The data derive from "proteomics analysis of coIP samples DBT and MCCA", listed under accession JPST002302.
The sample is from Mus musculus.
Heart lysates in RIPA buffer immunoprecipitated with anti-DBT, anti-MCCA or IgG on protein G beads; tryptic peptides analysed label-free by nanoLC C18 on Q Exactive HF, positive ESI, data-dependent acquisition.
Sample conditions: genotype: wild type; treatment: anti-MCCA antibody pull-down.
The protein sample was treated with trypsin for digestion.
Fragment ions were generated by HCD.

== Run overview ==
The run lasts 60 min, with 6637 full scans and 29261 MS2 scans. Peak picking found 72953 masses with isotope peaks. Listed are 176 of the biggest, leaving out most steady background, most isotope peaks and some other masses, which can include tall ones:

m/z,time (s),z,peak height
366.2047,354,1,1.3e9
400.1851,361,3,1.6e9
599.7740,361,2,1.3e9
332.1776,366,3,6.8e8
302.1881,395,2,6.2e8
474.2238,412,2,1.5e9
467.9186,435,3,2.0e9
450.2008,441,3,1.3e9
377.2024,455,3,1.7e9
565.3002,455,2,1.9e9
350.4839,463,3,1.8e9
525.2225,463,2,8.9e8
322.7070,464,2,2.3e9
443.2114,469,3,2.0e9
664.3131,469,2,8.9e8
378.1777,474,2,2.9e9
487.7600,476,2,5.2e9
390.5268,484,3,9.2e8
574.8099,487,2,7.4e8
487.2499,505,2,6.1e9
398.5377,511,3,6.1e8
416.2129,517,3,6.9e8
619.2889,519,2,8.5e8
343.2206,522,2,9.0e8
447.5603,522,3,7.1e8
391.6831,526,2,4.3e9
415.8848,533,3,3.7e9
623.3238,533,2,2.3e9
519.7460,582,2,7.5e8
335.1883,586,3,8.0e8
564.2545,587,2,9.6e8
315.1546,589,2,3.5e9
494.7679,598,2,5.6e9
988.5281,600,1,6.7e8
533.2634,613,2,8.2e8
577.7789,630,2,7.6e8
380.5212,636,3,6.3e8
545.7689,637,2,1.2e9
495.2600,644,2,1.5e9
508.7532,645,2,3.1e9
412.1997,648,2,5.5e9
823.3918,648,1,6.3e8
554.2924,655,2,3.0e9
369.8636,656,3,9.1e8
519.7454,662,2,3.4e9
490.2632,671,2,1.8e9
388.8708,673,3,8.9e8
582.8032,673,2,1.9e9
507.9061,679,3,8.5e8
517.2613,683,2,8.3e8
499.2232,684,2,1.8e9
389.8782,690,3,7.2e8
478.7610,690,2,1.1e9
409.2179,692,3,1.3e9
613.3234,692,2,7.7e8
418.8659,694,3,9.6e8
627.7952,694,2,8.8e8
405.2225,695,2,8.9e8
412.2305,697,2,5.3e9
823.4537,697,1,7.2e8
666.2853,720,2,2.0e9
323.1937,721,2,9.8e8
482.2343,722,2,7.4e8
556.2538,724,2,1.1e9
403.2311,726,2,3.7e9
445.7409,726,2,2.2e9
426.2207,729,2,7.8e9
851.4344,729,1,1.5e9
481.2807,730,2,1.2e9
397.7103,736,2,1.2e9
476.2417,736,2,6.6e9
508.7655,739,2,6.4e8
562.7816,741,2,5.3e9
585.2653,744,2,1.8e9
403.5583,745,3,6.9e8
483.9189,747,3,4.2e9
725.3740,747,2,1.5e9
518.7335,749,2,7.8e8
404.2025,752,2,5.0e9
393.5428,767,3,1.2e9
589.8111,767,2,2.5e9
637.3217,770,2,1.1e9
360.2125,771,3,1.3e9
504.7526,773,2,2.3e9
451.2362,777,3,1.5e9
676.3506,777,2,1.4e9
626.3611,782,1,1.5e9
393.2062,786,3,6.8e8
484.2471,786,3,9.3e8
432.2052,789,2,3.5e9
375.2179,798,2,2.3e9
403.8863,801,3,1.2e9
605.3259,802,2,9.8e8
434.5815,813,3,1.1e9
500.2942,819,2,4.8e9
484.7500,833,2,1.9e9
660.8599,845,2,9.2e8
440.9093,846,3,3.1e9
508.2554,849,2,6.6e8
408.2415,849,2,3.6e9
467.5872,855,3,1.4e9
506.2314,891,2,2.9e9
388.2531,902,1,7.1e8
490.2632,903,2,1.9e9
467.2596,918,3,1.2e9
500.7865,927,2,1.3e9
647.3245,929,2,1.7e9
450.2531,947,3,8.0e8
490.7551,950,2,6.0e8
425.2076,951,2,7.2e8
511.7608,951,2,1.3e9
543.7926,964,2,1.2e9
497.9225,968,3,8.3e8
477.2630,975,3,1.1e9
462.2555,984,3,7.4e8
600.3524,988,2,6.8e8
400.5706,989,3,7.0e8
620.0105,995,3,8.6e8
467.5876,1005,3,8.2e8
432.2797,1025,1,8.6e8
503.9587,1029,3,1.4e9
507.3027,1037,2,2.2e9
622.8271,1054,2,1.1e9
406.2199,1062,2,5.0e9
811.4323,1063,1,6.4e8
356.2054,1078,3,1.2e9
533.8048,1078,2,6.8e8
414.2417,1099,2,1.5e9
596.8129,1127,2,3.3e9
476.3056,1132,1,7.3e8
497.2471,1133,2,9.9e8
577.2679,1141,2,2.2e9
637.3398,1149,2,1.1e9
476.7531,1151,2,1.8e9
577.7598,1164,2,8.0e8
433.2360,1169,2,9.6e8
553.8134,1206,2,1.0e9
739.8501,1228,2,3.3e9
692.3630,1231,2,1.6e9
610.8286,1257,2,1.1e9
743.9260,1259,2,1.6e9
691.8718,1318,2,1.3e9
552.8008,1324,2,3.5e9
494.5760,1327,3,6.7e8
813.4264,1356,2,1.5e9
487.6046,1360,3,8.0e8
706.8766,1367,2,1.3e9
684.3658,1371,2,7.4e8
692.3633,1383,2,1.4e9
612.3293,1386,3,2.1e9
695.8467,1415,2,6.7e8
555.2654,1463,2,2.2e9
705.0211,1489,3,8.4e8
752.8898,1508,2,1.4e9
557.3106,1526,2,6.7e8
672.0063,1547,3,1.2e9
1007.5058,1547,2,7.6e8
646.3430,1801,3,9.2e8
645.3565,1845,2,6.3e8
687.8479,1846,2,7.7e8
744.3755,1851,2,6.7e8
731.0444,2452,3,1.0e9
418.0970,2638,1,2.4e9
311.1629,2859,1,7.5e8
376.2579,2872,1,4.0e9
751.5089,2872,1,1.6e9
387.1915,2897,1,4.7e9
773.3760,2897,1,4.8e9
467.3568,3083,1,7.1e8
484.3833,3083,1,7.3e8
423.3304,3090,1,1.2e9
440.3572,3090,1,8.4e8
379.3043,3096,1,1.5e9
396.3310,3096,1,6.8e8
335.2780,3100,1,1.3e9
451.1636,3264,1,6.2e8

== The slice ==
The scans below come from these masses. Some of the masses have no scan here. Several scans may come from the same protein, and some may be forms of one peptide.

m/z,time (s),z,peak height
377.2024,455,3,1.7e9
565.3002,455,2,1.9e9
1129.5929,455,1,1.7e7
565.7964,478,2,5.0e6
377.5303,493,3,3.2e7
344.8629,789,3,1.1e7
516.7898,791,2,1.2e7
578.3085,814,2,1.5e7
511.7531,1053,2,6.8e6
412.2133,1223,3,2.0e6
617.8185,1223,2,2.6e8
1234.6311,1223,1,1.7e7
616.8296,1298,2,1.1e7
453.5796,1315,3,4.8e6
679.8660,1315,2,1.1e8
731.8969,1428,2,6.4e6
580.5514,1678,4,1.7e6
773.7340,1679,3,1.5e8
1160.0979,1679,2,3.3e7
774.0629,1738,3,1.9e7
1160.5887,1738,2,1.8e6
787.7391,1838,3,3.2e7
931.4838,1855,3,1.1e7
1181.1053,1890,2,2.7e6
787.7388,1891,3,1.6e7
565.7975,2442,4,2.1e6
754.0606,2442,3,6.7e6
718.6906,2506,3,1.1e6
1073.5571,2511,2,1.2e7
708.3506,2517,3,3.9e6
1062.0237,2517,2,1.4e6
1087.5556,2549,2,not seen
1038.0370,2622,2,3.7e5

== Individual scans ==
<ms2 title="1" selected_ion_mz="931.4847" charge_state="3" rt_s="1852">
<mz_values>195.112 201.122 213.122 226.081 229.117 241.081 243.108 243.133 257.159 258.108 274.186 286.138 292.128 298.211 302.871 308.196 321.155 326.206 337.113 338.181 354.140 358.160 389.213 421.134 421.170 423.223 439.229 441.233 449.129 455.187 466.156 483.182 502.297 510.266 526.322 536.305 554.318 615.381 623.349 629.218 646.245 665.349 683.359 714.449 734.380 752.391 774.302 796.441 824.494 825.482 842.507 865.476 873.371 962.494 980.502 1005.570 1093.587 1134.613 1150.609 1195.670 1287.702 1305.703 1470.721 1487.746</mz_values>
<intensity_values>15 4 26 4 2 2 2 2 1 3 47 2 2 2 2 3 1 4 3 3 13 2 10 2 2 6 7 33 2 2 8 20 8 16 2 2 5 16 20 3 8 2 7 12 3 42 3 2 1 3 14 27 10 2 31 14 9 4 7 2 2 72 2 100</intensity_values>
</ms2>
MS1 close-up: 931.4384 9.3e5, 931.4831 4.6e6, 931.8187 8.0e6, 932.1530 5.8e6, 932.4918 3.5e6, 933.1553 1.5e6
Marked peaks:
338.181	y(2) +YR
439.229	y(3) +T
510.266	y(4) +A
623.349	y(5) +I
752.391	y(6) +E
865.476	y(7) +I
980.502	y(8) +D
1093.587	y(9) +L
201.122	b(3)++ +MLR
321.155	y(2)-NH3
734.380	y(6)-H2O
962.494	y(8)-H2O
298.211	LAL internal
358.160	DIE internal
Candidates:
- MLREHQELMSMKLALDIEIATYR at M+1 [90%]
Source protein: Keratin, type II cytoskeletal 73 (Krt73, Q6NXH9) (or a close relative), a common contaminant

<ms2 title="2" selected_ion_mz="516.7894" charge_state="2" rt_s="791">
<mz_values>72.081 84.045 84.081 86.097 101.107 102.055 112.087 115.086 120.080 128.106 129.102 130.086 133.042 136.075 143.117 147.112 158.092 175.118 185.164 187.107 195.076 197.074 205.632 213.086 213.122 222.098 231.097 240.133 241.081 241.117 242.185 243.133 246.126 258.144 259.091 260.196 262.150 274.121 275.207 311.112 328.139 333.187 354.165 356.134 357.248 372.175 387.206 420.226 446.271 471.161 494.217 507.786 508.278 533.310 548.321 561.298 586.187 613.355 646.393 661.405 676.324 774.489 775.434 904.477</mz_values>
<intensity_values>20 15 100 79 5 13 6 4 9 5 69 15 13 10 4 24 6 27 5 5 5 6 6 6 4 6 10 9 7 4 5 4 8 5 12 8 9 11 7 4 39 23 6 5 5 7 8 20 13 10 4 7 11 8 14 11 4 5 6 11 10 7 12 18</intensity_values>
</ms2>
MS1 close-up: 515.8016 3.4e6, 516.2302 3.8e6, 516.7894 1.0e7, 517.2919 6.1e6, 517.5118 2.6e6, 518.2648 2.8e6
Marked peaks:
147.112	y(1) +K
275.207	y(2) +K
548.321	y(4) +C[+57.0215]L
661.405	y(5) +L
774.489	y(6) +L
259.091	b(2) +EE
372.175	b(3) +L
129.102	y(1)-H2O
130.086	y(1)-NH3
241.081	b(2)-H2O
354.165	b(3)-H2O
102.055	a(1)
231.097	a(2)
507.786	precursor-H2O++
508.278	precursor-NH3++
387.206	LLC[+57.0215] internal
84.045	immonium E-H2O
84.081	immonium K-NH3
86.097	immonium L/I
101.107	immonium K
133.042	immonium C(cam)
Candidates:
- EELLC[+57.0215]LKK [50%]
- EELIC[+57.0215]LKK [50%]
Source protein: Keratin, type I cuticular Ha4 (Krt34, Q9D646) (or a close relative), a common contaminant

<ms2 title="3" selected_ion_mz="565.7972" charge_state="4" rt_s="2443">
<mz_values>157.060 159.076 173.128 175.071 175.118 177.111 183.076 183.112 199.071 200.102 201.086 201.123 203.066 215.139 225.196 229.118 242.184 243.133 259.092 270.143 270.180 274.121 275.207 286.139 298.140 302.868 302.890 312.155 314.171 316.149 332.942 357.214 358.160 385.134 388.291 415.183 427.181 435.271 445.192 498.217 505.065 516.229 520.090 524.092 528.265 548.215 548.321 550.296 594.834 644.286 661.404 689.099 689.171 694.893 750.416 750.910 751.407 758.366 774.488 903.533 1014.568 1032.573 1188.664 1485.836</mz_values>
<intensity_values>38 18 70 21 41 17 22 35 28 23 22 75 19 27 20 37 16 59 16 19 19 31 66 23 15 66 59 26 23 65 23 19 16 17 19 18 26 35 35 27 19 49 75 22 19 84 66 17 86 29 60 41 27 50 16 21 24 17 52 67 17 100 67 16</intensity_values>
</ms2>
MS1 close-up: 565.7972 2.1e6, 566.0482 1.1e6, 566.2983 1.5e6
Marked peaks:
275.207	y(2) +KK
388.291	y(3) +L
548.321	y(4) +C[+57.0215]
661.404	y(5) +L
774.488	y(6) +L
903.533	y(7) +E
1032.573	y(8) +E
1188.664	y(9) +R
594.834	y(9)++
694.893	y(11)++ +SL
203.066	b(2) +SD
316.149	b(3) +L
445.192	b(4) +E
516.229	b(5) +A
644.286	b(6) +Q
1014.568	y(8)-H2O
750.416	y(12)-H2O++
750.910	y(12)-NH3++
298.140	b(3)-H2O
427.181	b(4)-H2O
498.217	b(5)-H2O
175.071	a(2)
173.128	SL-CO internal
183.076	EA-H2O internal
183.112	SL-H2O internal
200.102	AQ internal
201.086	EA internal
201.123	SL internal
215.139	LE-CO internal
229.118	DL internal
242.184	LK internal
243.133	LE internal
259.092	EE internal
274.121	LC[+57.0215] internal
314.171	LEA internal
358.160	DLE internal
751.407	y(12)-NH3++ 13C
Candidates:
- SDLEAQVESLREELLC[+57.0215]LKK [90%]
Source protein: Keratin, type I cuticular Ha4 (Krt34, Q9D646) (or a close relative), a common contaminant

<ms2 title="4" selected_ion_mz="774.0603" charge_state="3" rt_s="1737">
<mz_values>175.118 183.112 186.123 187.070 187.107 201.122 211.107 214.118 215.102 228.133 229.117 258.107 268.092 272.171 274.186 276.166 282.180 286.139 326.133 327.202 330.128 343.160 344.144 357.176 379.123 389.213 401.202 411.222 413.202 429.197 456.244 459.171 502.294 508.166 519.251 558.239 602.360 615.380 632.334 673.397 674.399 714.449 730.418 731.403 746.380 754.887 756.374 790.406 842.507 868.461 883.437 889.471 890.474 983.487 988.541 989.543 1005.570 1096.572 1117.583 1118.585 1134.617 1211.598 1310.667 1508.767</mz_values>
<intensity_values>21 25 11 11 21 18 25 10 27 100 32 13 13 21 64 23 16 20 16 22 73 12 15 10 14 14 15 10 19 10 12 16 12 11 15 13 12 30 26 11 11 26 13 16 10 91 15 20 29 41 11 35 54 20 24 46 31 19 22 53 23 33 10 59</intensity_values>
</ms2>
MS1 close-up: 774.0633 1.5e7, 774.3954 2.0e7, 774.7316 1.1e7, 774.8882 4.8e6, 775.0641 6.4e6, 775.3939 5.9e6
Marked peaks:
175.118	y(1) +R
276.166	y(2) +T
519.251	y(4) +NE
632.334	y(5) +L
731.403	y(6) +V
868.461	y(7) +H
983.487	y(8) +N[+0.9840]
1096.572	y(9) +L
1211.598	y(10) +D
1310.667	y(11) +V
1508.767	y(13) +PT
754.887	y(13)++
790.406	y(14)++ +A
883.437	y(16)++ +DA
228.133	b(2) +LN
327.202	b(3) +V
456.244	b(4) +E
746.380	y(13)-NH3++
211.107	b(2)-NH3
258.107	DAA internal
286.139	VDA internal
326.133	EVD-H2O internal
343.160	NVE internal
344.144	EVD internal
357.176	LNE internal
413.202	PTVD internal
Candidates:
- LNVEVDAAPTVDLN[+0.9840]HVLNETR [99%]

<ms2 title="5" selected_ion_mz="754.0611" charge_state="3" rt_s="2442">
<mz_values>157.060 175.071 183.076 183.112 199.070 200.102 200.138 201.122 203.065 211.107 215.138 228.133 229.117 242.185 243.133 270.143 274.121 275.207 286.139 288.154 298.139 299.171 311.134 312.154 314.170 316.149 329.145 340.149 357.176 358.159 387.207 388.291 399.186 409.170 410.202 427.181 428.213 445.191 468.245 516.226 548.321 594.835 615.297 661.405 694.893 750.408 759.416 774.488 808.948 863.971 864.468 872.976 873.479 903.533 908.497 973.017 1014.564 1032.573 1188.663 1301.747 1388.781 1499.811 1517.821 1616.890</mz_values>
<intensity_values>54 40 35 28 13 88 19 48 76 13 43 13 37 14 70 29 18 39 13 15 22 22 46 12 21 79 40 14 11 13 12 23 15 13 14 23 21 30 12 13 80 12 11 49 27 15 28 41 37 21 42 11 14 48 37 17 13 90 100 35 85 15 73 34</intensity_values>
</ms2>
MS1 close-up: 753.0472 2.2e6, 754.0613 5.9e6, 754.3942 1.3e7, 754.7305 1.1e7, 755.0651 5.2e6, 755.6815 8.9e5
The same neutral mass as scan 3, at another charge and at about the same time. Recurring here: that scan's y(4), y(5), y(6), y(7), y(8), y(9), y(9)++ and y(11)++.
Marked peaks:
275.207	y(2) +KK
388.291	y(3) +L
548.321	y(4) +C[+57.0215]
661.405	y(5) +L
774.488	y(6) +L
903.533	y(7) +E
1032.573	y(8) +E
1188.663	y(9) +R
594.835	y(9)++
1301.747	y(10) +L
1388.781	y(11) +S
694.893	y(11)++
1517.821	y(12) +E
759.416	y(12)++
1616.890	y(13) +V
808.948	y(13)++
872.976	y(14)++ +Q
908.497	y(15)++ +A
973.017	y(16)++ +E
203.065	b(2) +SD
316.149	b(3) +L
445.191	b(4) +E
516.226	b(5) +A
1014.564	y(8)-H2O
1499.811	y(12)-H2O
750.408	y(12)-H2O++
863.971	y(14)-H2O++
864.468	y(14)-NH3++
298.139	b(3)-H2O
427.181	b(4)-H2O
175.071	a(2)
288.154	a(3)
183.112	SL-H2O internal
200.102	AQ internal
200.138	QV-CO internal
201.122	SL internal
215.138	LE-CO internal
228.133	QV internal
229.117	DL internal
242.185	LK internal
243.133	LE internal
274.121	LC[+57.0215] internal
299.171	AQV internal
311.134	EAQ-H2O internal
314.170	LEA internal
329.145	EAQ internal
340.149	DLE-H2O internal
357.176	QVE internal
358.159	DLE internal
428.213	EAQV internal
873.479	y(14)++ 13C
Candidates:
- SDLEAQVESLREELLC[+57.0215]LKK [90%]
Source protein: Keratin, type I cuticular Ha4 (Krt34, Q9D646) (or a close relative), a common contaminant

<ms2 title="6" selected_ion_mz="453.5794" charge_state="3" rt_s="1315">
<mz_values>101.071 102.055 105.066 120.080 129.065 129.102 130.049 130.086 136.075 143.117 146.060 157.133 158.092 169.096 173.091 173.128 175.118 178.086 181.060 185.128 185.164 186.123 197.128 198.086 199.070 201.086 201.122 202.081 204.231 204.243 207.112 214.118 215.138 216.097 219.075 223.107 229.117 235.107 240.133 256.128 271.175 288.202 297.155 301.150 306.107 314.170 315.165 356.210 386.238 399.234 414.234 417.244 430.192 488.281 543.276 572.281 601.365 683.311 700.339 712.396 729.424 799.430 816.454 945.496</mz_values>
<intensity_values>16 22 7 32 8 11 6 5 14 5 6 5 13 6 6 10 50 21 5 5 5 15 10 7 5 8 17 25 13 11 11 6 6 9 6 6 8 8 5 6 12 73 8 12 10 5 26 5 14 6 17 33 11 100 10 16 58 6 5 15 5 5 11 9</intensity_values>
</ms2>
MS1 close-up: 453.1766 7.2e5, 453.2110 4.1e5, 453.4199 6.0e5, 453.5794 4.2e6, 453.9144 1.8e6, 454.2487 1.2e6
Marked peaks:
175.118	y(1) +R
288.202	y(2) +I
417.244	y(3) +E
488.281	y(4) +A
601.365	y(5) +L
729.424	y(6) +Q
816.454	y(7) +S
945.496	y(8) +E
201.122	b(2) +IS
315.165	b(3) +N
414.234	b(4) +V
543.276	b(5) +E
158.092	y(1)-NH3
271.175	y(2)-NH3
399.234	y(3)-H2O
712.396	y(6)-NH3
356.210	y(6)-H2O++
799.430	y(7)-NH3
297.155	b(3)-H2O
173.128	a(2)
386.238	a(4)
157.133	LA-CO internal
173.091	AE-CO internal
185.128	LA internal
186.123	NV-CO internal
198.086	SQ-H2O internal
201.086	AE internal
202.081	SN internal
214.118	NV internal
216.097	SQ internal
229.117	VE internal
301.150	SNV internal
314.170	LAE internal
430.192	SNVE internal
101.071	immonium Q
102.055	immonium E
Candidates:
- ISNVESQLAEIR [99%]

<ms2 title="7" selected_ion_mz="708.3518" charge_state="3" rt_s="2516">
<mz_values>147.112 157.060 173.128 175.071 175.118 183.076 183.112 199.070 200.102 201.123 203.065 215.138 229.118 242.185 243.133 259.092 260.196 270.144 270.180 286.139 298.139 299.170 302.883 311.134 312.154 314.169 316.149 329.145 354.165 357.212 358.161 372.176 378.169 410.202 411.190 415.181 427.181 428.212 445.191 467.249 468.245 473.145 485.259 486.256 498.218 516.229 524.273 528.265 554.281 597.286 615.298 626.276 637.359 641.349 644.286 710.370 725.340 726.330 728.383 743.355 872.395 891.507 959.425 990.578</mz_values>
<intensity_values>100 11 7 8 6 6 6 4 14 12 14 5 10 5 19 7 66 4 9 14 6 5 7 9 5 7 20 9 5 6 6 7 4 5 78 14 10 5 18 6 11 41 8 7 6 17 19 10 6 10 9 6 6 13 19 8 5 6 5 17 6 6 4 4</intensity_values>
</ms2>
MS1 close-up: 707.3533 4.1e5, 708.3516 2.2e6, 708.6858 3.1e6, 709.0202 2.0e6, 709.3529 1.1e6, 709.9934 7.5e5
Compared with scan 3, the neutral mass is about 137.13 Da lighter. Shared peaks include scan 3's b(2), b(3), b(4), b(5) and b(6). Moved by the same mass: scan 3's y(4) to 411.190 (y(3) here), y(5) to 524.273 (y(4) here), y(6) to 637.359 (y(5) here).
Marked peaks:
147.112	y(1) +K
260.196	y(2) +L
411.190	y(3) +C[+47.9847]
524.273	y(4) +L
637.359	y(5) +L
203.065	b(2) +SD
316.149	b(3) +L
445.191	b(4) +E
516.229	b(5) +A
644.286	b(6) +Q
743.355	b(7) +V
872.395	b(8) +E
959.425	b(9) +S
242.185	y(2)-H2O
298.139	b(3)-H2O
427.181	b(4)-H2O
498.218	b(5)-H2O
626.276	b(6)-H2O
725.340	b(7)-H2O
726.330	b(7)-NH3
175.071	a(2)
173.128	SL-CO internal
183.112	SL-H2O internal
200.102	AQ internal
201.123	SL internal
215.138	LE-CO internal
229.118	DL internal
243.133	LE internal
259.092	EE internal
299.170	AQV internal
311.134	EAQ-H2O internal
314.169	LEA internal
329.145	EAQ internal
354.165	EEL-H2O internal
358.161	DLE internal
372.176	EEL internal
378.169	LLC[+47.9847] internal
428.212	EAQV internal
485.259	EELL internal
Candidates:
- SDLEAQVESLREELLC[+47.9847]LK [80%]
Source protein: Keratin, type I cuticular Ha4 (Krt34, Q9D646) (or a close relative), a common contaminant, if the peptide is right

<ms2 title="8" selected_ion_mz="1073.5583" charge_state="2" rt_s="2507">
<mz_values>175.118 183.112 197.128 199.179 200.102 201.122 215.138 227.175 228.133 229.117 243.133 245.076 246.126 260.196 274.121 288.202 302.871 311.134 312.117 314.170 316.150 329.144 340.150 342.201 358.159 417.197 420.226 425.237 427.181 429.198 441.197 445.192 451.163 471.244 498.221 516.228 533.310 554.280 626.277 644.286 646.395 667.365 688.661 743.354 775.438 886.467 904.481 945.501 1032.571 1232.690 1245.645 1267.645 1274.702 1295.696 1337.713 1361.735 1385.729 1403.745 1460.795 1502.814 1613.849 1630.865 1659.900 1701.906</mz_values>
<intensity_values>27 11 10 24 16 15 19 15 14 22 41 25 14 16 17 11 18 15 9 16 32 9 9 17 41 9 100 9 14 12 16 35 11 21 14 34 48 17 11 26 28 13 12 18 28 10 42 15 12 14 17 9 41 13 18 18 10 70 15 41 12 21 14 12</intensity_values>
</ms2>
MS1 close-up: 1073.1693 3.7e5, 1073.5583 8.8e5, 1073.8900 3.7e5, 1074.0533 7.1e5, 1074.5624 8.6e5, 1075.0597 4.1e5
Compared with scan 3, the neutral mass is about 114.06 Da lighter. Shared peaks include scan 3's b(3), b(4), b(5) and b(6).
Marked peaks:
260.196	y(2) +LK
420.226	y(3) +C[+57.0215]
533.310	y(4) +L
646.395	y(5) +L
775.438	y(6) +E
904.481	y(7) +E
1274.702	y(10) +SLR[+14.0157]
1403.745	y(11) +E
1502.814	y(12) +V
1630.865	y(13) +Q
1701.906	y(14) +A
316.150	b(3) +SDL
445.192	b(4) +E
516.228	b(5) +A
644.286	b(6) +Q
743.354	b(7) +V
886.467	y(7)-H2O
1385.729	y(11)-H2O
1613.849	y(13)-NH3
427.181	b(4)-H2O
498.221	b(5)-H2O
626.277	b(6)-H2O
417.197	a(4)
183.112	SL-H2O internal
199.179	LL-CO internal
200.102	AQ internal
201.122	SL internal
215.138	LE-CO internal
227.175	LL internal
228.133	QV internal
229.117	DL internal
243.133	LE internal
246.126	LC[+57.0215]-CO internal
274.121	LC[+57.0215] internal
311.134	EAQ-H2O internal
314.170	LEA internal
329.144	EAQ internal
340.150	DLE-H2O internal
358.159	DLE internal
429.198	DLEA internal
Candidates:
- SDLEAQVESLR[+14.0157]EELLC[+57.0215]LK [65%]
- SDLEAQVESLRE[+14.0157]ELLC[+57.0215]LK [15%]
- SDLEAQVESLREE[+14.0157]LLC[+57.0215]LK [5%]
Source protein: Keratin, type I cuticular Ha4 (Krt34, Q9D646) (or a close relative), a common contaminant

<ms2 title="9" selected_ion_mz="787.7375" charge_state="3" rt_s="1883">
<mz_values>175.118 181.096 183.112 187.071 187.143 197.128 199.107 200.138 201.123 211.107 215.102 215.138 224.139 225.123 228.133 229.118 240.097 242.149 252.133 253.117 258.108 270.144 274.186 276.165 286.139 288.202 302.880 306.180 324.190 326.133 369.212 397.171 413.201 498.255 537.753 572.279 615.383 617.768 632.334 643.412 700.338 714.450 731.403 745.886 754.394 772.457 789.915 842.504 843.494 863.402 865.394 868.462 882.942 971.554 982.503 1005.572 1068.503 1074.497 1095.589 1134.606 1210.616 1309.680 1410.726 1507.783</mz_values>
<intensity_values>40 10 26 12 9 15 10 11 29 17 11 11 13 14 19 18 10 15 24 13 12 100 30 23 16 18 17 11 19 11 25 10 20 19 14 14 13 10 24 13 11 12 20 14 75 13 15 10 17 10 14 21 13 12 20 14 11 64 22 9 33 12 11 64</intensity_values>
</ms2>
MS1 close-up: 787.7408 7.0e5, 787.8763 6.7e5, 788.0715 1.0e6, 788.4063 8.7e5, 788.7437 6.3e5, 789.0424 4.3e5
Relative to scan 4, the neutral mass is about 41.03 Da heavier. The peaks in common include scan 4's y(1), y(2), y(5), y(6) and y(7).
Marked peaks:
175.118	y(1) +R
276.165	y(2) +T
632.334	y(5) +LNE
731.403	y(6) +V
868.462	y(7) +H
982.503	y(8) +N
1095.589	y(9) +L
1210.616	y(10) +D
1309.680	y(11) +V
1410.726	y(12) +T
1507.783	y(13) +P
754.394	y(13)++
789.915	y(14)++ +A
882.942	y(16)++ +DA
270.144	b(2) +[+42.0106]-LN
369.212	b(3) +V
498.255	b(4) +E
745.886	y(13)-NH3++
252.133	b(2)-H2O
253.117	b(2)-NH3
242.149	a(2)
181.096	PT-H2O internal
183.112	TV-H2O internal
187.071	DA internal
199.107	PT internal
200.138	LN-CO internal
201.123	TV internal
211.107	VE-H2O internal
215.102	VD internal
228.133	LN internal
229.118	VE internal
258.108	DAA internal
286.139	VDA internal
413.201	PTVD internal
Candidates:
- [+42.0106]-LNVEVDAAPTVDLNHVLNETR [85%]

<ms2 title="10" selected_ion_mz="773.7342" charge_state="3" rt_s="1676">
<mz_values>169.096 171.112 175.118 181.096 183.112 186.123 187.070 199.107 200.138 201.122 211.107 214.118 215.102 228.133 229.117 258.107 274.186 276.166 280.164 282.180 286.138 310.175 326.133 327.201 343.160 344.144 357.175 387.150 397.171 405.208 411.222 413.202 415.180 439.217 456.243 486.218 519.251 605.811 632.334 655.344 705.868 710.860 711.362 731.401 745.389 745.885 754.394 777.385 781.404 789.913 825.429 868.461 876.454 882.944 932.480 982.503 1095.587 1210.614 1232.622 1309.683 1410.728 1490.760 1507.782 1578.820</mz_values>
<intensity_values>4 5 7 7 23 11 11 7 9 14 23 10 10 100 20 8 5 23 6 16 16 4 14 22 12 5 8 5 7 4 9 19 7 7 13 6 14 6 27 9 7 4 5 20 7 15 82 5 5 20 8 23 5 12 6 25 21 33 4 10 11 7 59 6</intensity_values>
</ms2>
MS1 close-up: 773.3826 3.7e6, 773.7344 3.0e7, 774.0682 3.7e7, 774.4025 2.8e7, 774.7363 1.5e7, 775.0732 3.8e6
Compared with scan 4, this peptide measures about 0.98 Da lighter. Shared peaks include scan 4's b(3), b(4), y(1), y(2), y(4), y(5), y(6) and y(7). Moved by the same mass: scan 4's y(8) to 982.503, y(9) to 1095.587, y(10) to 1210.614, y(11) to 1309.683, y(13) to 1507.782.
Marked peaks:
175.118	y(1) +R
276.166	y(2) +T
405.208	y(3) +E
519.251	y(4) +N
632.334	y(5) +L
731.401	y(6) +V
868.461	y(7) +H
982.503	y(8) +N
1095.587	y(9) +L
1210.614	y(10) +D
605.811	y(10)++
1309.683	y(11) +V
655.344	y(11)++
1410.728	y(12) +T
705.868	y(12)++
1507.782	y(13) +P
754.394	y(13)++
1578.820	y(14) +A
789.913	y(14)++
825.429	y(15)++ +A
882.944	y(16)++ +D
932.480	y(17)++ +V
228.133	b(2) +LN
327.201	b(3) +V
456.243	b(4) +E
1490.760	y(13)-NH3
745.389	y(13)-H2O++
745.885	y(13)-NH3++
781.404	y(14)-NH3++
211.107	b(2)-NH3
310.175	b(3)-NH3
439.217	b(4)-NH3
200.138	a(2)
169.096	AP internal
171.112	PT-CO internal
181.096	PT-H2O internal
183.112	TV-H2O internal
186.123	NV-CO internal
187.070	DA internal
199.107	PT internal
201.122	TV internal
214.118	NV internal
215.102	VD internal
229.117	VE internal
258.107	DAA internal
286.138	VDA internal
326.133	EVD-H2O internal
343.160	NVE internal
344.144	EVD internal
357.175	LNE internal
413.202	PTVD internal
415.180	EVDA internal
Candidates:
- LNVEVDAAPTVDLNHVLNETR [99%]

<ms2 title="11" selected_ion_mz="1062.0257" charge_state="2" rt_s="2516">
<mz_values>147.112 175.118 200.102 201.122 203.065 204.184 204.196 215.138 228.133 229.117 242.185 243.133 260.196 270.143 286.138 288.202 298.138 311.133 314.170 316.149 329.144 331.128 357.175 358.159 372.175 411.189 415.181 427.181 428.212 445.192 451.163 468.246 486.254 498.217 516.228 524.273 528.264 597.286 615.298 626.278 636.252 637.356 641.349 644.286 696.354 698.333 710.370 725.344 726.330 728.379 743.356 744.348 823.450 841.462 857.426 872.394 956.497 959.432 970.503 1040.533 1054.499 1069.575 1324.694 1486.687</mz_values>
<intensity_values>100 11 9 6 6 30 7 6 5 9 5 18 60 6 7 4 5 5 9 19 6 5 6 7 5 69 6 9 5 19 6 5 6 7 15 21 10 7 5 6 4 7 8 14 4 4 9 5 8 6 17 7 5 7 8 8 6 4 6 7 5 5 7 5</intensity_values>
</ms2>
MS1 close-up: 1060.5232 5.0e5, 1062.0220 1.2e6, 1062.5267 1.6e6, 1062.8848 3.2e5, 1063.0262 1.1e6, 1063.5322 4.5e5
Against scan 3, the neutral mass is about 137.12 Da lighter. Recurring here: scan 3's b(2), b(3), b(4), b(5) and b(6). Shifted by that mass: scan 3's y(4) to 411.189 (y(3) here), y(5) to 524.273 (y(4) here), y(6) to 637.356 (y(5) here).
Marked peaks:
147.112	y(1) +K
260.196	y(2) +L
411.189	y(3) +C[+47.9847]
524.273	y(4) +L
637.356	y(5) +L
203.065	b(2) +SD
316.149	b(3) +L
445.192	b(4) +E
516.228	b(5) +A
644.286	b(6) +Q
743.356	b(7) +V
872.394	b(8) +E
959.432	b(9) +S
1486.687	b(13)
242.185	y(2)-H2O
298.138	b(3)-H2O
427.181	b(4)-H2O
498.217	b(5)-H2O
626.278	b(6)-H2O
725.344	b(7)-H2O
726.330	b(7)-NH3
1054.499	b(10)-H2O
200.102	AQ internal
201.122	SL internal
215.138	LE-CO internal
228.133	QV internal
229.117	DL internal
243.133	LE internal
311.133	EAQ-H2O internal
314.170	LEA internal
329.144	EAQ internal
357.175	QVE internal
358.159	DLE internal
372.175	EEL internal
428.212	EAQV internal
Candidates:
- SDLEAQVESLREELLC[+47.9847]LK [90%]
Source protein: Keratin, type I cuticular Ha4 (Krt34, Q9D646) (or a close relative), a common contaminant

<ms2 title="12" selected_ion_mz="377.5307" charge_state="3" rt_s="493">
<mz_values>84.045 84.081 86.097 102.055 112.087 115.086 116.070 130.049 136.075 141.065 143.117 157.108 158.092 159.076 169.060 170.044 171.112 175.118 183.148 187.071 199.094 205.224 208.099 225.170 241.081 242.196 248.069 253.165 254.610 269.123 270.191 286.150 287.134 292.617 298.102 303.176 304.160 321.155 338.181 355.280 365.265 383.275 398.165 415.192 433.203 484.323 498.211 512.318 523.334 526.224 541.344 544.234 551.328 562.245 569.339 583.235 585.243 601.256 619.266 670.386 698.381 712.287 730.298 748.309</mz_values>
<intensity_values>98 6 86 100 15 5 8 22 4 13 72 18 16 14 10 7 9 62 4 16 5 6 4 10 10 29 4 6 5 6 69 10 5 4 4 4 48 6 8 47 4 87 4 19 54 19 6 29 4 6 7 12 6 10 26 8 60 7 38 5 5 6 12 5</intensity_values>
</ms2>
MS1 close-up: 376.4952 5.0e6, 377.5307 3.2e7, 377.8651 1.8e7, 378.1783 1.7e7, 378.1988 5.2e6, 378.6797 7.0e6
Marked peaks:
175.118	y(1) +R
304.160	y(2) +Q[+0.9840]
433.203	y(3) +E
562.245	y(4) +E
619.266	y(5) +G
748.309	y(6) +E
270.191	b(2) +RL
383.275	b(3) +L
512.318	b(4) +E
569.339	b(5) +G
698.381	b(6) +E
157.108	y(1)-H2O
158.092	y(1)-NH3
286.150	y(2)-H2O
287.134	y(2)-NH3
415.192	y(3)-H2O
208.099	y(3)-H2O++
544.234	y(4)-H2O
601.256	y(5)-H2O
730.298	y(6)-H2O
253.165	b(2)-NH3
365.265	b(3)-H2O
551.328	b(5)-H2O
242.196	a(2)
355.280	a(3)
484.323	a(4)
541.344	a(5)
670.386	a(6)
159.076	EG-CO internal
169.060	EG-H2O internal
187.071	EG internal
84.045	immonium E-H2O
86.097	immonium L/I
102.055	immonium E
112.087	immonium R-NH3
Candidates:
- RLLEGEEQ[+0.9840]R [99%]

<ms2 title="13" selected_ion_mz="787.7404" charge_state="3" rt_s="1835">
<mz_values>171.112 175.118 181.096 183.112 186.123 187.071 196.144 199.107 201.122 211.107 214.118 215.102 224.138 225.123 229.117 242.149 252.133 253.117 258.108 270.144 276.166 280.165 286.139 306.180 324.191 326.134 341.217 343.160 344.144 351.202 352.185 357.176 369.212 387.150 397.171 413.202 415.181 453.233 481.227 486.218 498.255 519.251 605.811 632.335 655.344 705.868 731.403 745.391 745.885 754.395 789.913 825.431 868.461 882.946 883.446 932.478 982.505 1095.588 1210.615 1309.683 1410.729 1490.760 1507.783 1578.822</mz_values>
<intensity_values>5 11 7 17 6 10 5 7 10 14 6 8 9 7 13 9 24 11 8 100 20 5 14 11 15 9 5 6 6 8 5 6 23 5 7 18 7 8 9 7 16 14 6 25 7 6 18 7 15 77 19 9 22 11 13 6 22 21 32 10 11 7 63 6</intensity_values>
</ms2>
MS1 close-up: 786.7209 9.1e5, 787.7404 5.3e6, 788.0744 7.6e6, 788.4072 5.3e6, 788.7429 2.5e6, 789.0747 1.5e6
Same precursor as scan 9. Shared peaks include that scan's y(9), y(10), y(11), y(12), y(13), y(13)++, y(14)++ and y(16)++.
Marked peaks:
175.118	y(1) +R
276.166	y(2) +T
519.251	y(4) +NE
632.335	y(5) +L
731.403	y(6) +V
868.461	y(7) +H
982.505	y(8) +N
1095.588	y(9) +L
1210.615	y(10) +D
605.811	y(10)++
1309.683	y(11) +V
655.344	y(11)++
1410.729	y(12) +T
705.868	y(12)++
1507.783	y(13) +P
754.395	y(13)++
1578.822	y(14) +A
789.913	y(14)++
825.431	y(15)++ +A
882.946	y(16)++ +D
932.478	y(17)++ +V
270.144	b(2) +[+42.0106]-LN
369.212	b(3) +V
498.255	b(4) +E
1490.760	y(13)-NH3
745.391	y(13)-H2O++
745.885	y(13)-NH3++
252.133	b(2)-H2O
253.117	b(2)-NH3
351.202	b(3)-H2O
352.185	b(3)-NH3
481.227	b(4)-NH3
242.149	a(2)
341.217	a(3)
171.112	PT-CO internal
181.096	PT-H2O internal
183.112	TV-H2O internal
186.123	NV-CO internal
187.071	DA internal
199.107	PT internal
201.122	TV internal
211.107	VE-H2O internal
214.118	NV internal
215.102	VD internal
229.117	VE internal
258.108	DAA internal
286.139	VDA internal
326.134	EVD-H2O internal
343.160	NVE internal
344.144	EVD internal
357.176	LNE internal
413.202	PTVD internal
415.181	EVDA internal
883.446	y(16)++ 13C
Candidates:
- [+42.0106]-LNVEVDAAPTVDLNHVLNETR [75%]

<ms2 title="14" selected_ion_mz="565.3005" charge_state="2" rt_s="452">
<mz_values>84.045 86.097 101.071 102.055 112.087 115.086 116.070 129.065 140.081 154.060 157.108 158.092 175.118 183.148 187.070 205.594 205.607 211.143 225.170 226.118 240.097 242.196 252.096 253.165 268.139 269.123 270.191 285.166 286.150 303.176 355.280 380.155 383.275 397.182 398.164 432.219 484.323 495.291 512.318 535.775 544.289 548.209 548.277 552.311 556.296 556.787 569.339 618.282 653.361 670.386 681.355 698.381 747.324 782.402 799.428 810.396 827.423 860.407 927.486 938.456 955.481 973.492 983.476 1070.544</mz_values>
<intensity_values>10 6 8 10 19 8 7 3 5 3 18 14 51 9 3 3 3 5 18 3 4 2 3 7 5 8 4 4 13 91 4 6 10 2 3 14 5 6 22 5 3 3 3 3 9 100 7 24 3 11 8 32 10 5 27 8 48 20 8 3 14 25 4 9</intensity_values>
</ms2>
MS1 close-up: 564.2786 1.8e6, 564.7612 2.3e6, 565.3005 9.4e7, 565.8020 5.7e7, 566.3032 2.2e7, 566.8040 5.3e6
Relative to scan 12, the neutral mass is about 0.98 Da lighter. The peaks in common include that scan's b(2), b(3), b(4), b(5), b(6) and y(1). Shifted by that mass: scan 12's y(2) to 303.176, y(3) to 432.219, y(5) to 618.282, y(6) to 747.324.
Marked peaks:
175.118	y(1) +R
303.176	y(2) +Q
432.219	y(3) +E
618.282	y(5) +GE
747.324	y(6) +E
860.407	y(7) +L
973.492	y(8) +L
270.191	b(2) +RL
383.275	b(3) +L
512.318	b(4) +E
569.339	b(5) +G
698.381	b(6) +E
827.423	b(7) +E
955.481	b(8) +Q
157.108	y(1)-H2O
158.092	y(1)-NH3
285.166	y(2)-H2O
286.150	y(2)-NH3
253.165	b(2)-NH3
495.291	b(4)-NH3
552.311	b(5)-NH3
681.355	b(6)-NH3
810.396	b(7)-NH3
938.456	b(8)-NH3
242.196	a(2)
355.280	a(3)
484.323	a(4)
670.386	a(6)
799.428	a(7)
927.486	a(8)
556.296	precursor-H2O++
556.787	precursor-NH3++
187.070	EG internal
84.045	immonium E-H2O
86.097	immonium L/I
101.071	immonium Q
102.055	immonium E
112.087	immonium R-NH3
Candidates:
- RLLEGEEQR [99%]

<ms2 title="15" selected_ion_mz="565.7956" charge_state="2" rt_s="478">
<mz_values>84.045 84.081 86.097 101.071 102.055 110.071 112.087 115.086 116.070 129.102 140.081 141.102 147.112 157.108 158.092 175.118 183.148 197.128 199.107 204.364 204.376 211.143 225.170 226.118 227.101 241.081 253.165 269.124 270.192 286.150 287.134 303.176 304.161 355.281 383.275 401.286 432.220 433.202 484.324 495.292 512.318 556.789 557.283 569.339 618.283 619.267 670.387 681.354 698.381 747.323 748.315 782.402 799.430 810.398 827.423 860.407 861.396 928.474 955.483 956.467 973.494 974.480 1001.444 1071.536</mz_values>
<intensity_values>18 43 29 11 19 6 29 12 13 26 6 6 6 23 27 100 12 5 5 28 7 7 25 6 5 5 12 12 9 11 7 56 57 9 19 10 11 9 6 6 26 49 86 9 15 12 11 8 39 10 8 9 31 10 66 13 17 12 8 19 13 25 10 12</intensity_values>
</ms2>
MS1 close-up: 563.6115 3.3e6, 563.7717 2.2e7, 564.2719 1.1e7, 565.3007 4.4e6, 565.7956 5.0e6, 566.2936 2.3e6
Marked peaks:
175.118	y(1) +R
303.176	y(2) +Q
432.220	y(3) +E
618.283	y(5) +GE
747.323	y(6) +E
860.407	y(7) +L
973.494	y(8) +L
270.192	b(2) +RL
383.275	b(3) +L
512.318	b(4) +E
569.339	b(5) +G
698.381	b(6) +E
827.423	b(7) +E
955.483	b(8) +Q
157.108	y(1)-H2O
158.092	y(1)-NH3
286.150	y(2)-NH3
956.467	y(8)-NH3
253.165	b(2)-NH3
495.292	b(4)-NH3
681.354	b(6)-NH3
810.398	b(7)-NH3
355.281	a(3)
484.324	a(4)
670.387	a(6)
799.430	a(7)
556.789	precursor-NH3++
84.045	immonium E-H2O
86.097	immonium L/I
101.071	immonium Q
102.055	immonium E
112.087	immonium R-NH3
Candidates:
- RLLEGEEQR at M+1 [65%]
- RLLEGEEQ[+0.9840]R [25%]

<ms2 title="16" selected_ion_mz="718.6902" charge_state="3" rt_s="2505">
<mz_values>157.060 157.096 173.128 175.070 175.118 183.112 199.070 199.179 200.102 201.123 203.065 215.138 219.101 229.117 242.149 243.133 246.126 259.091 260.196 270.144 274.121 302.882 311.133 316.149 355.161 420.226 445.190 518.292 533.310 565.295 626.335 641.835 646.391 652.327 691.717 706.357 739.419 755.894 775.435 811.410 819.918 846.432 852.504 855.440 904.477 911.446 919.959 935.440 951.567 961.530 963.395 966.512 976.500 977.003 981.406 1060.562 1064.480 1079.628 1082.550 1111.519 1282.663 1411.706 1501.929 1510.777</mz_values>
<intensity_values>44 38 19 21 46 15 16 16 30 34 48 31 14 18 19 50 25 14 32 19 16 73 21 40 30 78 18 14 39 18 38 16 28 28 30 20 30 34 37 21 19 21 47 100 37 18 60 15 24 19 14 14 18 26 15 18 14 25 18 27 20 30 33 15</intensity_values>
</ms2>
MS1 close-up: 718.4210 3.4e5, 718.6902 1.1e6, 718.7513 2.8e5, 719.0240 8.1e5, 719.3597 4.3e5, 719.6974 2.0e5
Marked peaks: nothing assigned
Candidates: none found

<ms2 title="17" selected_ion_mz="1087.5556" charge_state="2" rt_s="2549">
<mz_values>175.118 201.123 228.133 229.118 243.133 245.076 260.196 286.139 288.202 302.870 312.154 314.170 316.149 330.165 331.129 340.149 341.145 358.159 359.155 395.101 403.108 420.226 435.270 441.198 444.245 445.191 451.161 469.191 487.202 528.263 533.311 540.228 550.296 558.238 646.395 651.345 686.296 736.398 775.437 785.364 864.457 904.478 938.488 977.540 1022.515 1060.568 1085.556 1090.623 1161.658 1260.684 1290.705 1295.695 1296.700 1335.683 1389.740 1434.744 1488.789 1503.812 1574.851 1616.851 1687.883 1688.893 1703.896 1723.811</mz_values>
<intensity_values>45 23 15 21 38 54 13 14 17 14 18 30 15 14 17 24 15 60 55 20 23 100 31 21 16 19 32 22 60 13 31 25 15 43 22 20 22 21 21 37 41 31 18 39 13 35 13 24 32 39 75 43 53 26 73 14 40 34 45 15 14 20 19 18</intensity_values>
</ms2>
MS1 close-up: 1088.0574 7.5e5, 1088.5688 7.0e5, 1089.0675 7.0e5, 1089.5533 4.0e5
Marked peaks:
260.196	y(2) +LK
420.226	y(3) +C[+57.0215]
533.311	y(4) +L
646.395	y(5) +L
775.437	y(6) +E
904.478	y(7) +E
1060.568	y(8) +R
1260.684	y(10) +SL
1389.740	y(11) +E
1488.789	y(12) +V
1616.851	y(13) +Q
1687.883	y(14) +A
245.076	b(2) +[+42.0106]-SD
358.159	b(3) +L
487.202	b(4) +E
558.238	b(5) +A
686.296	b(6) +Q
785.364	b(7) +V
736.398	y(12)-NH3++
340.149	b(3)-H2O
469.191	b(4)-H2O
540.228	b(5)-H2O
330.165	a(3)
201.123	SL internal
228.133	QV internal
229.118	DL internal
243.133	LE internal
314.170	LEA internal
316.149	VES internal
1688.893	y(14) 13C
Candidates:
- [+42.0106]-SDLEAQVESLREELLC[+57.0215]LK [90%]
Source protein: Keratin, type I cuticular Ha4 (Krt34, Q9D646) (or a close relative), a common contaminant

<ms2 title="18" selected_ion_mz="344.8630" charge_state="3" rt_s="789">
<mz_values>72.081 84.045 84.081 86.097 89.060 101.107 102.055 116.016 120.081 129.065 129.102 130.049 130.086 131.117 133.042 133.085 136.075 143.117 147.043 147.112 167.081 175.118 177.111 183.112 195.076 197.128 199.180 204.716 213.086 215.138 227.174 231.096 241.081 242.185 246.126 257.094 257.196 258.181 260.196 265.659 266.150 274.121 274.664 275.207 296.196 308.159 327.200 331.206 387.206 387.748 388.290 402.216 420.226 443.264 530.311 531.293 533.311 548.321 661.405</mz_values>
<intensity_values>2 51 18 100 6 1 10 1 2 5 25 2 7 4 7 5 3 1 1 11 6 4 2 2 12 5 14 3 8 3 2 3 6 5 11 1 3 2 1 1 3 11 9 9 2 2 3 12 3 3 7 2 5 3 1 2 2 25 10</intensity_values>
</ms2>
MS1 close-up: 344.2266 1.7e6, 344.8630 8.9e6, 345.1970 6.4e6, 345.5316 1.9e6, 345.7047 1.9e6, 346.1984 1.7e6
Marked peaks:
147.112	y(1) +K
275.207	y(2) +K
388.290	y(3) +L
548.321	y(4) +C[+57.0215]
274.664	y(4)++
661.405	y(5) +L
331.206	y(5)++
387.748	y(6)++ +L
129.102	y(1)-H2O
130.086	y(1)-NH3
257.196	y(2)-H2O
258.181	y(2)-NH3
530.311	y(4)-H2O
531.293	y(4)-NH3
266.150	y(4)-NH3++
443.264	y(7)-H2O++
241.081	b(2)-H2O
102.055	a(1)
231.096	a(2)
199.180	LL-CO internal
227.174	LL internal
242.185	LK internal
246.126	LC[+57.0215]-CO internal
274.121	LC[+57.0215] internal
387.206	LLC[+57.0215] internal
402.216	C[+57.0215]LK internal
84.045	immonium E-H2O
84.081	immonium K-NH3
86.097	immonium L/I
101.107	immonium K
133.042	immonium C(cam)
Candidates:
- EELLC[+57.0215]LKK [50%]
- EELIC[+57.0215]LKK [50%]
Source protein: Keratin, type I cuticular Ha4 (Krt34, Q9D646) (or a close relative), a common contaminant

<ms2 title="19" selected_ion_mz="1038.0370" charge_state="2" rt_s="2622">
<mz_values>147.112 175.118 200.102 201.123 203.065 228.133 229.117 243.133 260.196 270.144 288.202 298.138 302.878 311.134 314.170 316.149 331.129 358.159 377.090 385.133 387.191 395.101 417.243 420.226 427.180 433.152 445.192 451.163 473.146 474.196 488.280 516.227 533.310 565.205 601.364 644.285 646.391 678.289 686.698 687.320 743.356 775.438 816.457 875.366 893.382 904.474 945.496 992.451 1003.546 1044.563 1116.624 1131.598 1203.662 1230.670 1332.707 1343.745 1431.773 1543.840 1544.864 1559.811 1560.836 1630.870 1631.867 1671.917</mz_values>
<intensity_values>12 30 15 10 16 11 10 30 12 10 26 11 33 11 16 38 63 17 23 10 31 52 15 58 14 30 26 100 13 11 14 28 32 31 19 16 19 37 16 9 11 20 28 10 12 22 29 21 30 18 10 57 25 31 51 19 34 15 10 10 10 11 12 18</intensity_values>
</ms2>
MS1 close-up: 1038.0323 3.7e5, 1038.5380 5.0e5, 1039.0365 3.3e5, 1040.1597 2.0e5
Against scan 11, this peptide measures about 47.98 Da lighter. Recurring here: scan 11's b(2), b(3), b(4), b(5), b(6), b(7), y(1) and y(2).
Marked peaks:
147.112	y(1) +K
260.196	y(2) +L
1003.546	y(8)
1116.624	y(9) +L
1203.662	y(10) +S
1332.707	y(11) +E
1431.773	y(12) +V
1559.811	y(13) +Q
1630.870	y(14) +A
203.065	b(2) +SD
316.149	b(3) +L
445.192	b(4) +E
516.227	b(5) +A
644.285	b(6) +Q
743.356	b(7) +V
298.138	b(3)-H2O
427.180	b(4)-H2O
314.170	LEA internal
358.159	DLE internal
1631.867	y(14) 13C
Candidates:
- SDLEAQVESLREELLCLK [99%]
Source protein: Keratin, type I cuticular Ha4 (Krt34, Q9D646) (or a close relative), a common contaminant

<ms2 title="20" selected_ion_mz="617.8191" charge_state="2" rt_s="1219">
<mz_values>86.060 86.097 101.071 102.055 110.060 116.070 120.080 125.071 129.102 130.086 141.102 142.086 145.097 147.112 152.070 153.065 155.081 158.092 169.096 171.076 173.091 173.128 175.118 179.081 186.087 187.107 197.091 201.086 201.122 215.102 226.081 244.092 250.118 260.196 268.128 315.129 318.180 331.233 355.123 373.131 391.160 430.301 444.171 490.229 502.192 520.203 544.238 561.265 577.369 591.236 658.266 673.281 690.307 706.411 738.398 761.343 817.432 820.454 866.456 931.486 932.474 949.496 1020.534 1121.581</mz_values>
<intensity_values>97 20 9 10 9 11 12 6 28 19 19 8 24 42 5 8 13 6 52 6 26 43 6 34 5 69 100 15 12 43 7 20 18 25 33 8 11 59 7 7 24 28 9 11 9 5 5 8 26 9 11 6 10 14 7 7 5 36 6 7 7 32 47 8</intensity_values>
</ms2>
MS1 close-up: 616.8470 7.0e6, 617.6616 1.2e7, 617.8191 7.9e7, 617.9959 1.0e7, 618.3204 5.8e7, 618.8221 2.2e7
Marked peaks:
147.112	y(1) +K
260.196	y(2) +L
331.233	y(3) +A
430.301	y(4) +V
577.369	y(5) +F
706.411	y(6) +E
820.454	y(7) +N
949.496	y(8) +E
1020.534	y(9) +A
1121.581	y(10) +T
215.102	b(2) +[+42.0106]-AT
658.266	b(6)
129.102	y(1)-H2O
130.086	y(1)-NH3
931.486	y(8)-H2O
932.474	y(8)-NH3
197.091	b(2)-H2O
268.128	b(3)-H2O
86.060	a(1)
187.107	a(2)
145.097	TA-CO internal
155.081	TA-H2O internal
173.091	TA internal
201.086	AE internal
226.081	EN-H2O internal
244.092	EN internal
315.129	AEN internal
318.180	FVA internal
355.123	ENE-H2O internal
373.131	ENE internal
391.160	NEF internal
444.171	AENE internal
490.229	NEFV internal
520.203	ENEF internal
86.097	immonium L/I
102.055	immonium E
120.080	immonium F
Candidates:
- [+42.0106]-ATAENEFVALK [85%]

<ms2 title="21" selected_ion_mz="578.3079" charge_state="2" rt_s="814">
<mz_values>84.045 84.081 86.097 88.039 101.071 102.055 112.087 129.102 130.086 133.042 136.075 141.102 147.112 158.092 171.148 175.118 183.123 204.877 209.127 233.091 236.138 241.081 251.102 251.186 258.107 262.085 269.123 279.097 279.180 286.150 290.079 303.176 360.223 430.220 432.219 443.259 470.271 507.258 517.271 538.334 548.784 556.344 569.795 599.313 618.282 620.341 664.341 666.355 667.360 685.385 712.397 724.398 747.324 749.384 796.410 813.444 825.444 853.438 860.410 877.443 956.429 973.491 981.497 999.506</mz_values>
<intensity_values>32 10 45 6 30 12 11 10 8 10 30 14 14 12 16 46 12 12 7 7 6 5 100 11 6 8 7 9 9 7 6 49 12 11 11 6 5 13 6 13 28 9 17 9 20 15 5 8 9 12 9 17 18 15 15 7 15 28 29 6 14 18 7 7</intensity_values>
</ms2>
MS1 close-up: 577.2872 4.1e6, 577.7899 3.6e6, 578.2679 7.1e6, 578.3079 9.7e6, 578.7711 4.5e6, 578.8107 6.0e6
Relative to scan 14, the neutral mass is about 26.01 Da heavier. Shared peaks include that scan's y(1), y(2), y(3), y(5), y(6), y(7) and y(8). Moved by the same mass: that scan's b(4) to 538.334, b(6) to 724.398, b(7) to 853.438, b(8) to 981.497.
Marked peaks:
175.118	y(1) +R
303.176	y(2) +Q
432.219	y(3) +E
618.282	y(5) +GE
747.324	y(6) +E
860.410	y(7) +L
973.491	y(8) +L
183.123	b(1) +[+26.0157]-R
538.334	b(4) +LLE
724.398	b(6) +GE
853.438	b(7) +E
981.497	b(8) +Q
158.092	y(1)-NH3
286.150	y(2)-NH3
279.180	b(2)-NH3
825.444	a(7)
569.795	precursor-NH3++
84.045	immonium E-H2O
86.097	immonium L/I
101.071	immonium Q
102.055	immonium E
112.087	immonium R-NH3
Candidates:
- [+26.0157]-RLLEGEEQR [90%]

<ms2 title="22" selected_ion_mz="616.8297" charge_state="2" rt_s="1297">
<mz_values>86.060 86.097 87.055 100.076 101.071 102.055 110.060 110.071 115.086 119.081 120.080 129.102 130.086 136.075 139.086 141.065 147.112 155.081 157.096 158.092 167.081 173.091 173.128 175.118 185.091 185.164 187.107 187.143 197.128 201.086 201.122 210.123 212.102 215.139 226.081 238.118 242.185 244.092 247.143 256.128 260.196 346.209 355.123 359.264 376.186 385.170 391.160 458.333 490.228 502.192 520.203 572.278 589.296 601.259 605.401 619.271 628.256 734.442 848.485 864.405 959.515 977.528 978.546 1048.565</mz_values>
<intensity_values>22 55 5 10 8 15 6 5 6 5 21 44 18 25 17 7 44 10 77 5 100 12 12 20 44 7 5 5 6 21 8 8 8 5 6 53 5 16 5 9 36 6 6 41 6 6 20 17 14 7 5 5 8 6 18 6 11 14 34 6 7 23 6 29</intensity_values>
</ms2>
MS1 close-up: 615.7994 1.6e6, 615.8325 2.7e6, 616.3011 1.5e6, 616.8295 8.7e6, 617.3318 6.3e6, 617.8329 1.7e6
Marked peaks:
147.112	y(1) +K
260.196	y(2) +L
359.264	y(3) +V
458.333	y(4) +V
605.401	y(5) +F
734.442	y(6) +E
848.485	y(7) +N
977.528	y(8) +E
1048.565	y(9) +A
185.091	b(2) +TT[-18.0106]
256.128	b(3) +A
385.170	b(4) +E
628.256	b(6) +NE
129.102	y(1)-H2O
130.086	y(1)-NH3
242.185	y(2)-H2O
959.515	y(8)-H2O
167.081	b(2)-H2O
238.118	b(3)-H2O
157.096	a(2)
155.081	T[-18.0106]A internal
173.091	AE-CO internal
201.086	AE internal
226.081	EN-H2O internal
244.092	EN internal
247.143	FV internal
346.209	FVV internal
376.186	EFV internal
391.160	NEF internal
490.228	NEFV internal
520.203	ENEF internal
86.097	immonium L/I
87.055	immonium N
102.055	immonium E
120.080	immonium F
Candidates:
- TT[-18.0106]AENEFVVLK [65%]
- T[-18.0106]TAENEFVVLK [20%]
Source protein: Keratin, type II cytoskeletal 73 (Krt73, Q6NXH9) (or a close relative), a common contaminant

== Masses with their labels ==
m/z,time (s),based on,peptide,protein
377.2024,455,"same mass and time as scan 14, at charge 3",RLLEGEEQR,-
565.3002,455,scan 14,RLLEGEEQR,-
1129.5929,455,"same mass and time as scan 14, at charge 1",RLLEGEEQR,-
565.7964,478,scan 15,RLLEGEEQR at M+1 (uncertain),-
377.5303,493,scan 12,RLLEGEEQ[+0.9840]R,-
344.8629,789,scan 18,EELLC[+57.0215]LKK (I or L uncertain),"Krt34 (or a close relative), a contaminant"
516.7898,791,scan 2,EELLC[+57.0215]LKK (I or L uncertain),"Krt34 (or a close relative), a contaminant"
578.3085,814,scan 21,[+26.0157]-RLLEGEEQR,-
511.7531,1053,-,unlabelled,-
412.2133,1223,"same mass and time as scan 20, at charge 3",[+42.0106]-ATAENEFVALK,-
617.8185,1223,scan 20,[+42.0106]-ATAENEFVALK,-
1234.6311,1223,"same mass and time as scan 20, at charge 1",[+42.0106]-ATAENEFVALK,-
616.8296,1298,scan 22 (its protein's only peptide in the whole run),TT[-18.0106]AENEFVVLK (site uncertain),"Krt73 (or a close relative), a contaminant (rests on one peptide)"
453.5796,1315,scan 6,ISNVESQLAEIR,-
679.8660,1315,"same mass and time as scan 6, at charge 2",ISNVESQLAEIR,-
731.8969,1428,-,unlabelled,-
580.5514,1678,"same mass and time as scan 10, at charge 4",LNVEVDAAPTVDLNHVLNETR,-
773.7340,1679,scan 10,LNVEVDAAPTVDLNHVLNETR,-
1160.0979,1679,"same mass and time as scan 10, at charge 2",LNVEVDAAPTVDLNHVLNETR,-
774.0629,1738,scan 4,LNVEVDAAPTVDLN[+0.9840]HVLNETR,-
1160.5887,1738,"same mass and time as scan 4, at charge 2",LNVEVDAAPTVDLN[+0.9840]HVLNETR,-
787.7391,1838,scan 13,[+42.0106]-LNVEVDAAPTVDLNHVLNETR (uncertain),-
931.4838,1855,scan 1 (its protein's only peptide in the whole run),MLREHQELMSMKLALDIEIATYR at M+1,"Krt73 (or a close relative), a contaminant (rests on one peptide)"
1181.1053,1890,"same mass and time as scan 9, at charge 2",[+42.0106]-LNVEVDAAPTVDLNHVLNETR,-
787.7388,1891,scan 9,[+42.0106]-LNVEVDAAPTVDLNHVLNETR,-
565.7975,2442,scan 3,SDLEAQVESLREELLC[+57.0215]LKK,"Krt34 (or a close relative), a contaminant"
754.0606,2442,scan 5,SDLEAQVESLREELLC[+57.0215]LKK,"Krt34 (or a close relative), a contaminant"
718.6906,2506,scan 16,unlabelled,-
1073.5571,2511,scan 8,SDLEAQVESLR[+14.0157]EELLC[+57.0215]LK (site uncertain),"Krt34 (or a close relative), a contaminant"
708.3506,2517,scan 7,SDLEAQVESLREELLC[+47.9847]LK (uncertain),"Krt34 (or a close relative), a contaminant, if the peptide is right"
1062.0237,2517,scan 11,SDLEAQVESLREELLC[+47.9847]LK,"Krt34 (or a close relative), a contaminant"
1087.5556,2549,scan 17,[+42.0106]-SDLEAQVESLREELLC[+57.0215]LK,"Krt34 (or a close relative), a contaminant"
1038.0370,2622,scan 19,SDLEAQVESLREELLCLK,"Krt34 (or a close relative), a contaminant"

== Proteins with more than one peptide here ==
- Scans 1 and 22: 2 peptides of Keratin, type II cytoskeletal 73 (Krt73, Q6NXH9), a common contaminant. These scans cover residues 229-239 and 412-434 of its 539 residues.
- Scans 2, 3, 5, 8, 11, 17, 18 and 19: 3 peptides of Keratin, type I cuticular Ha4 (Krt34, Q9D646), a common contaminant. These scans cover residues 174-192 of its 392 residues. 1 of the peptides could also come from a close relative. Scan 7 may belong here too.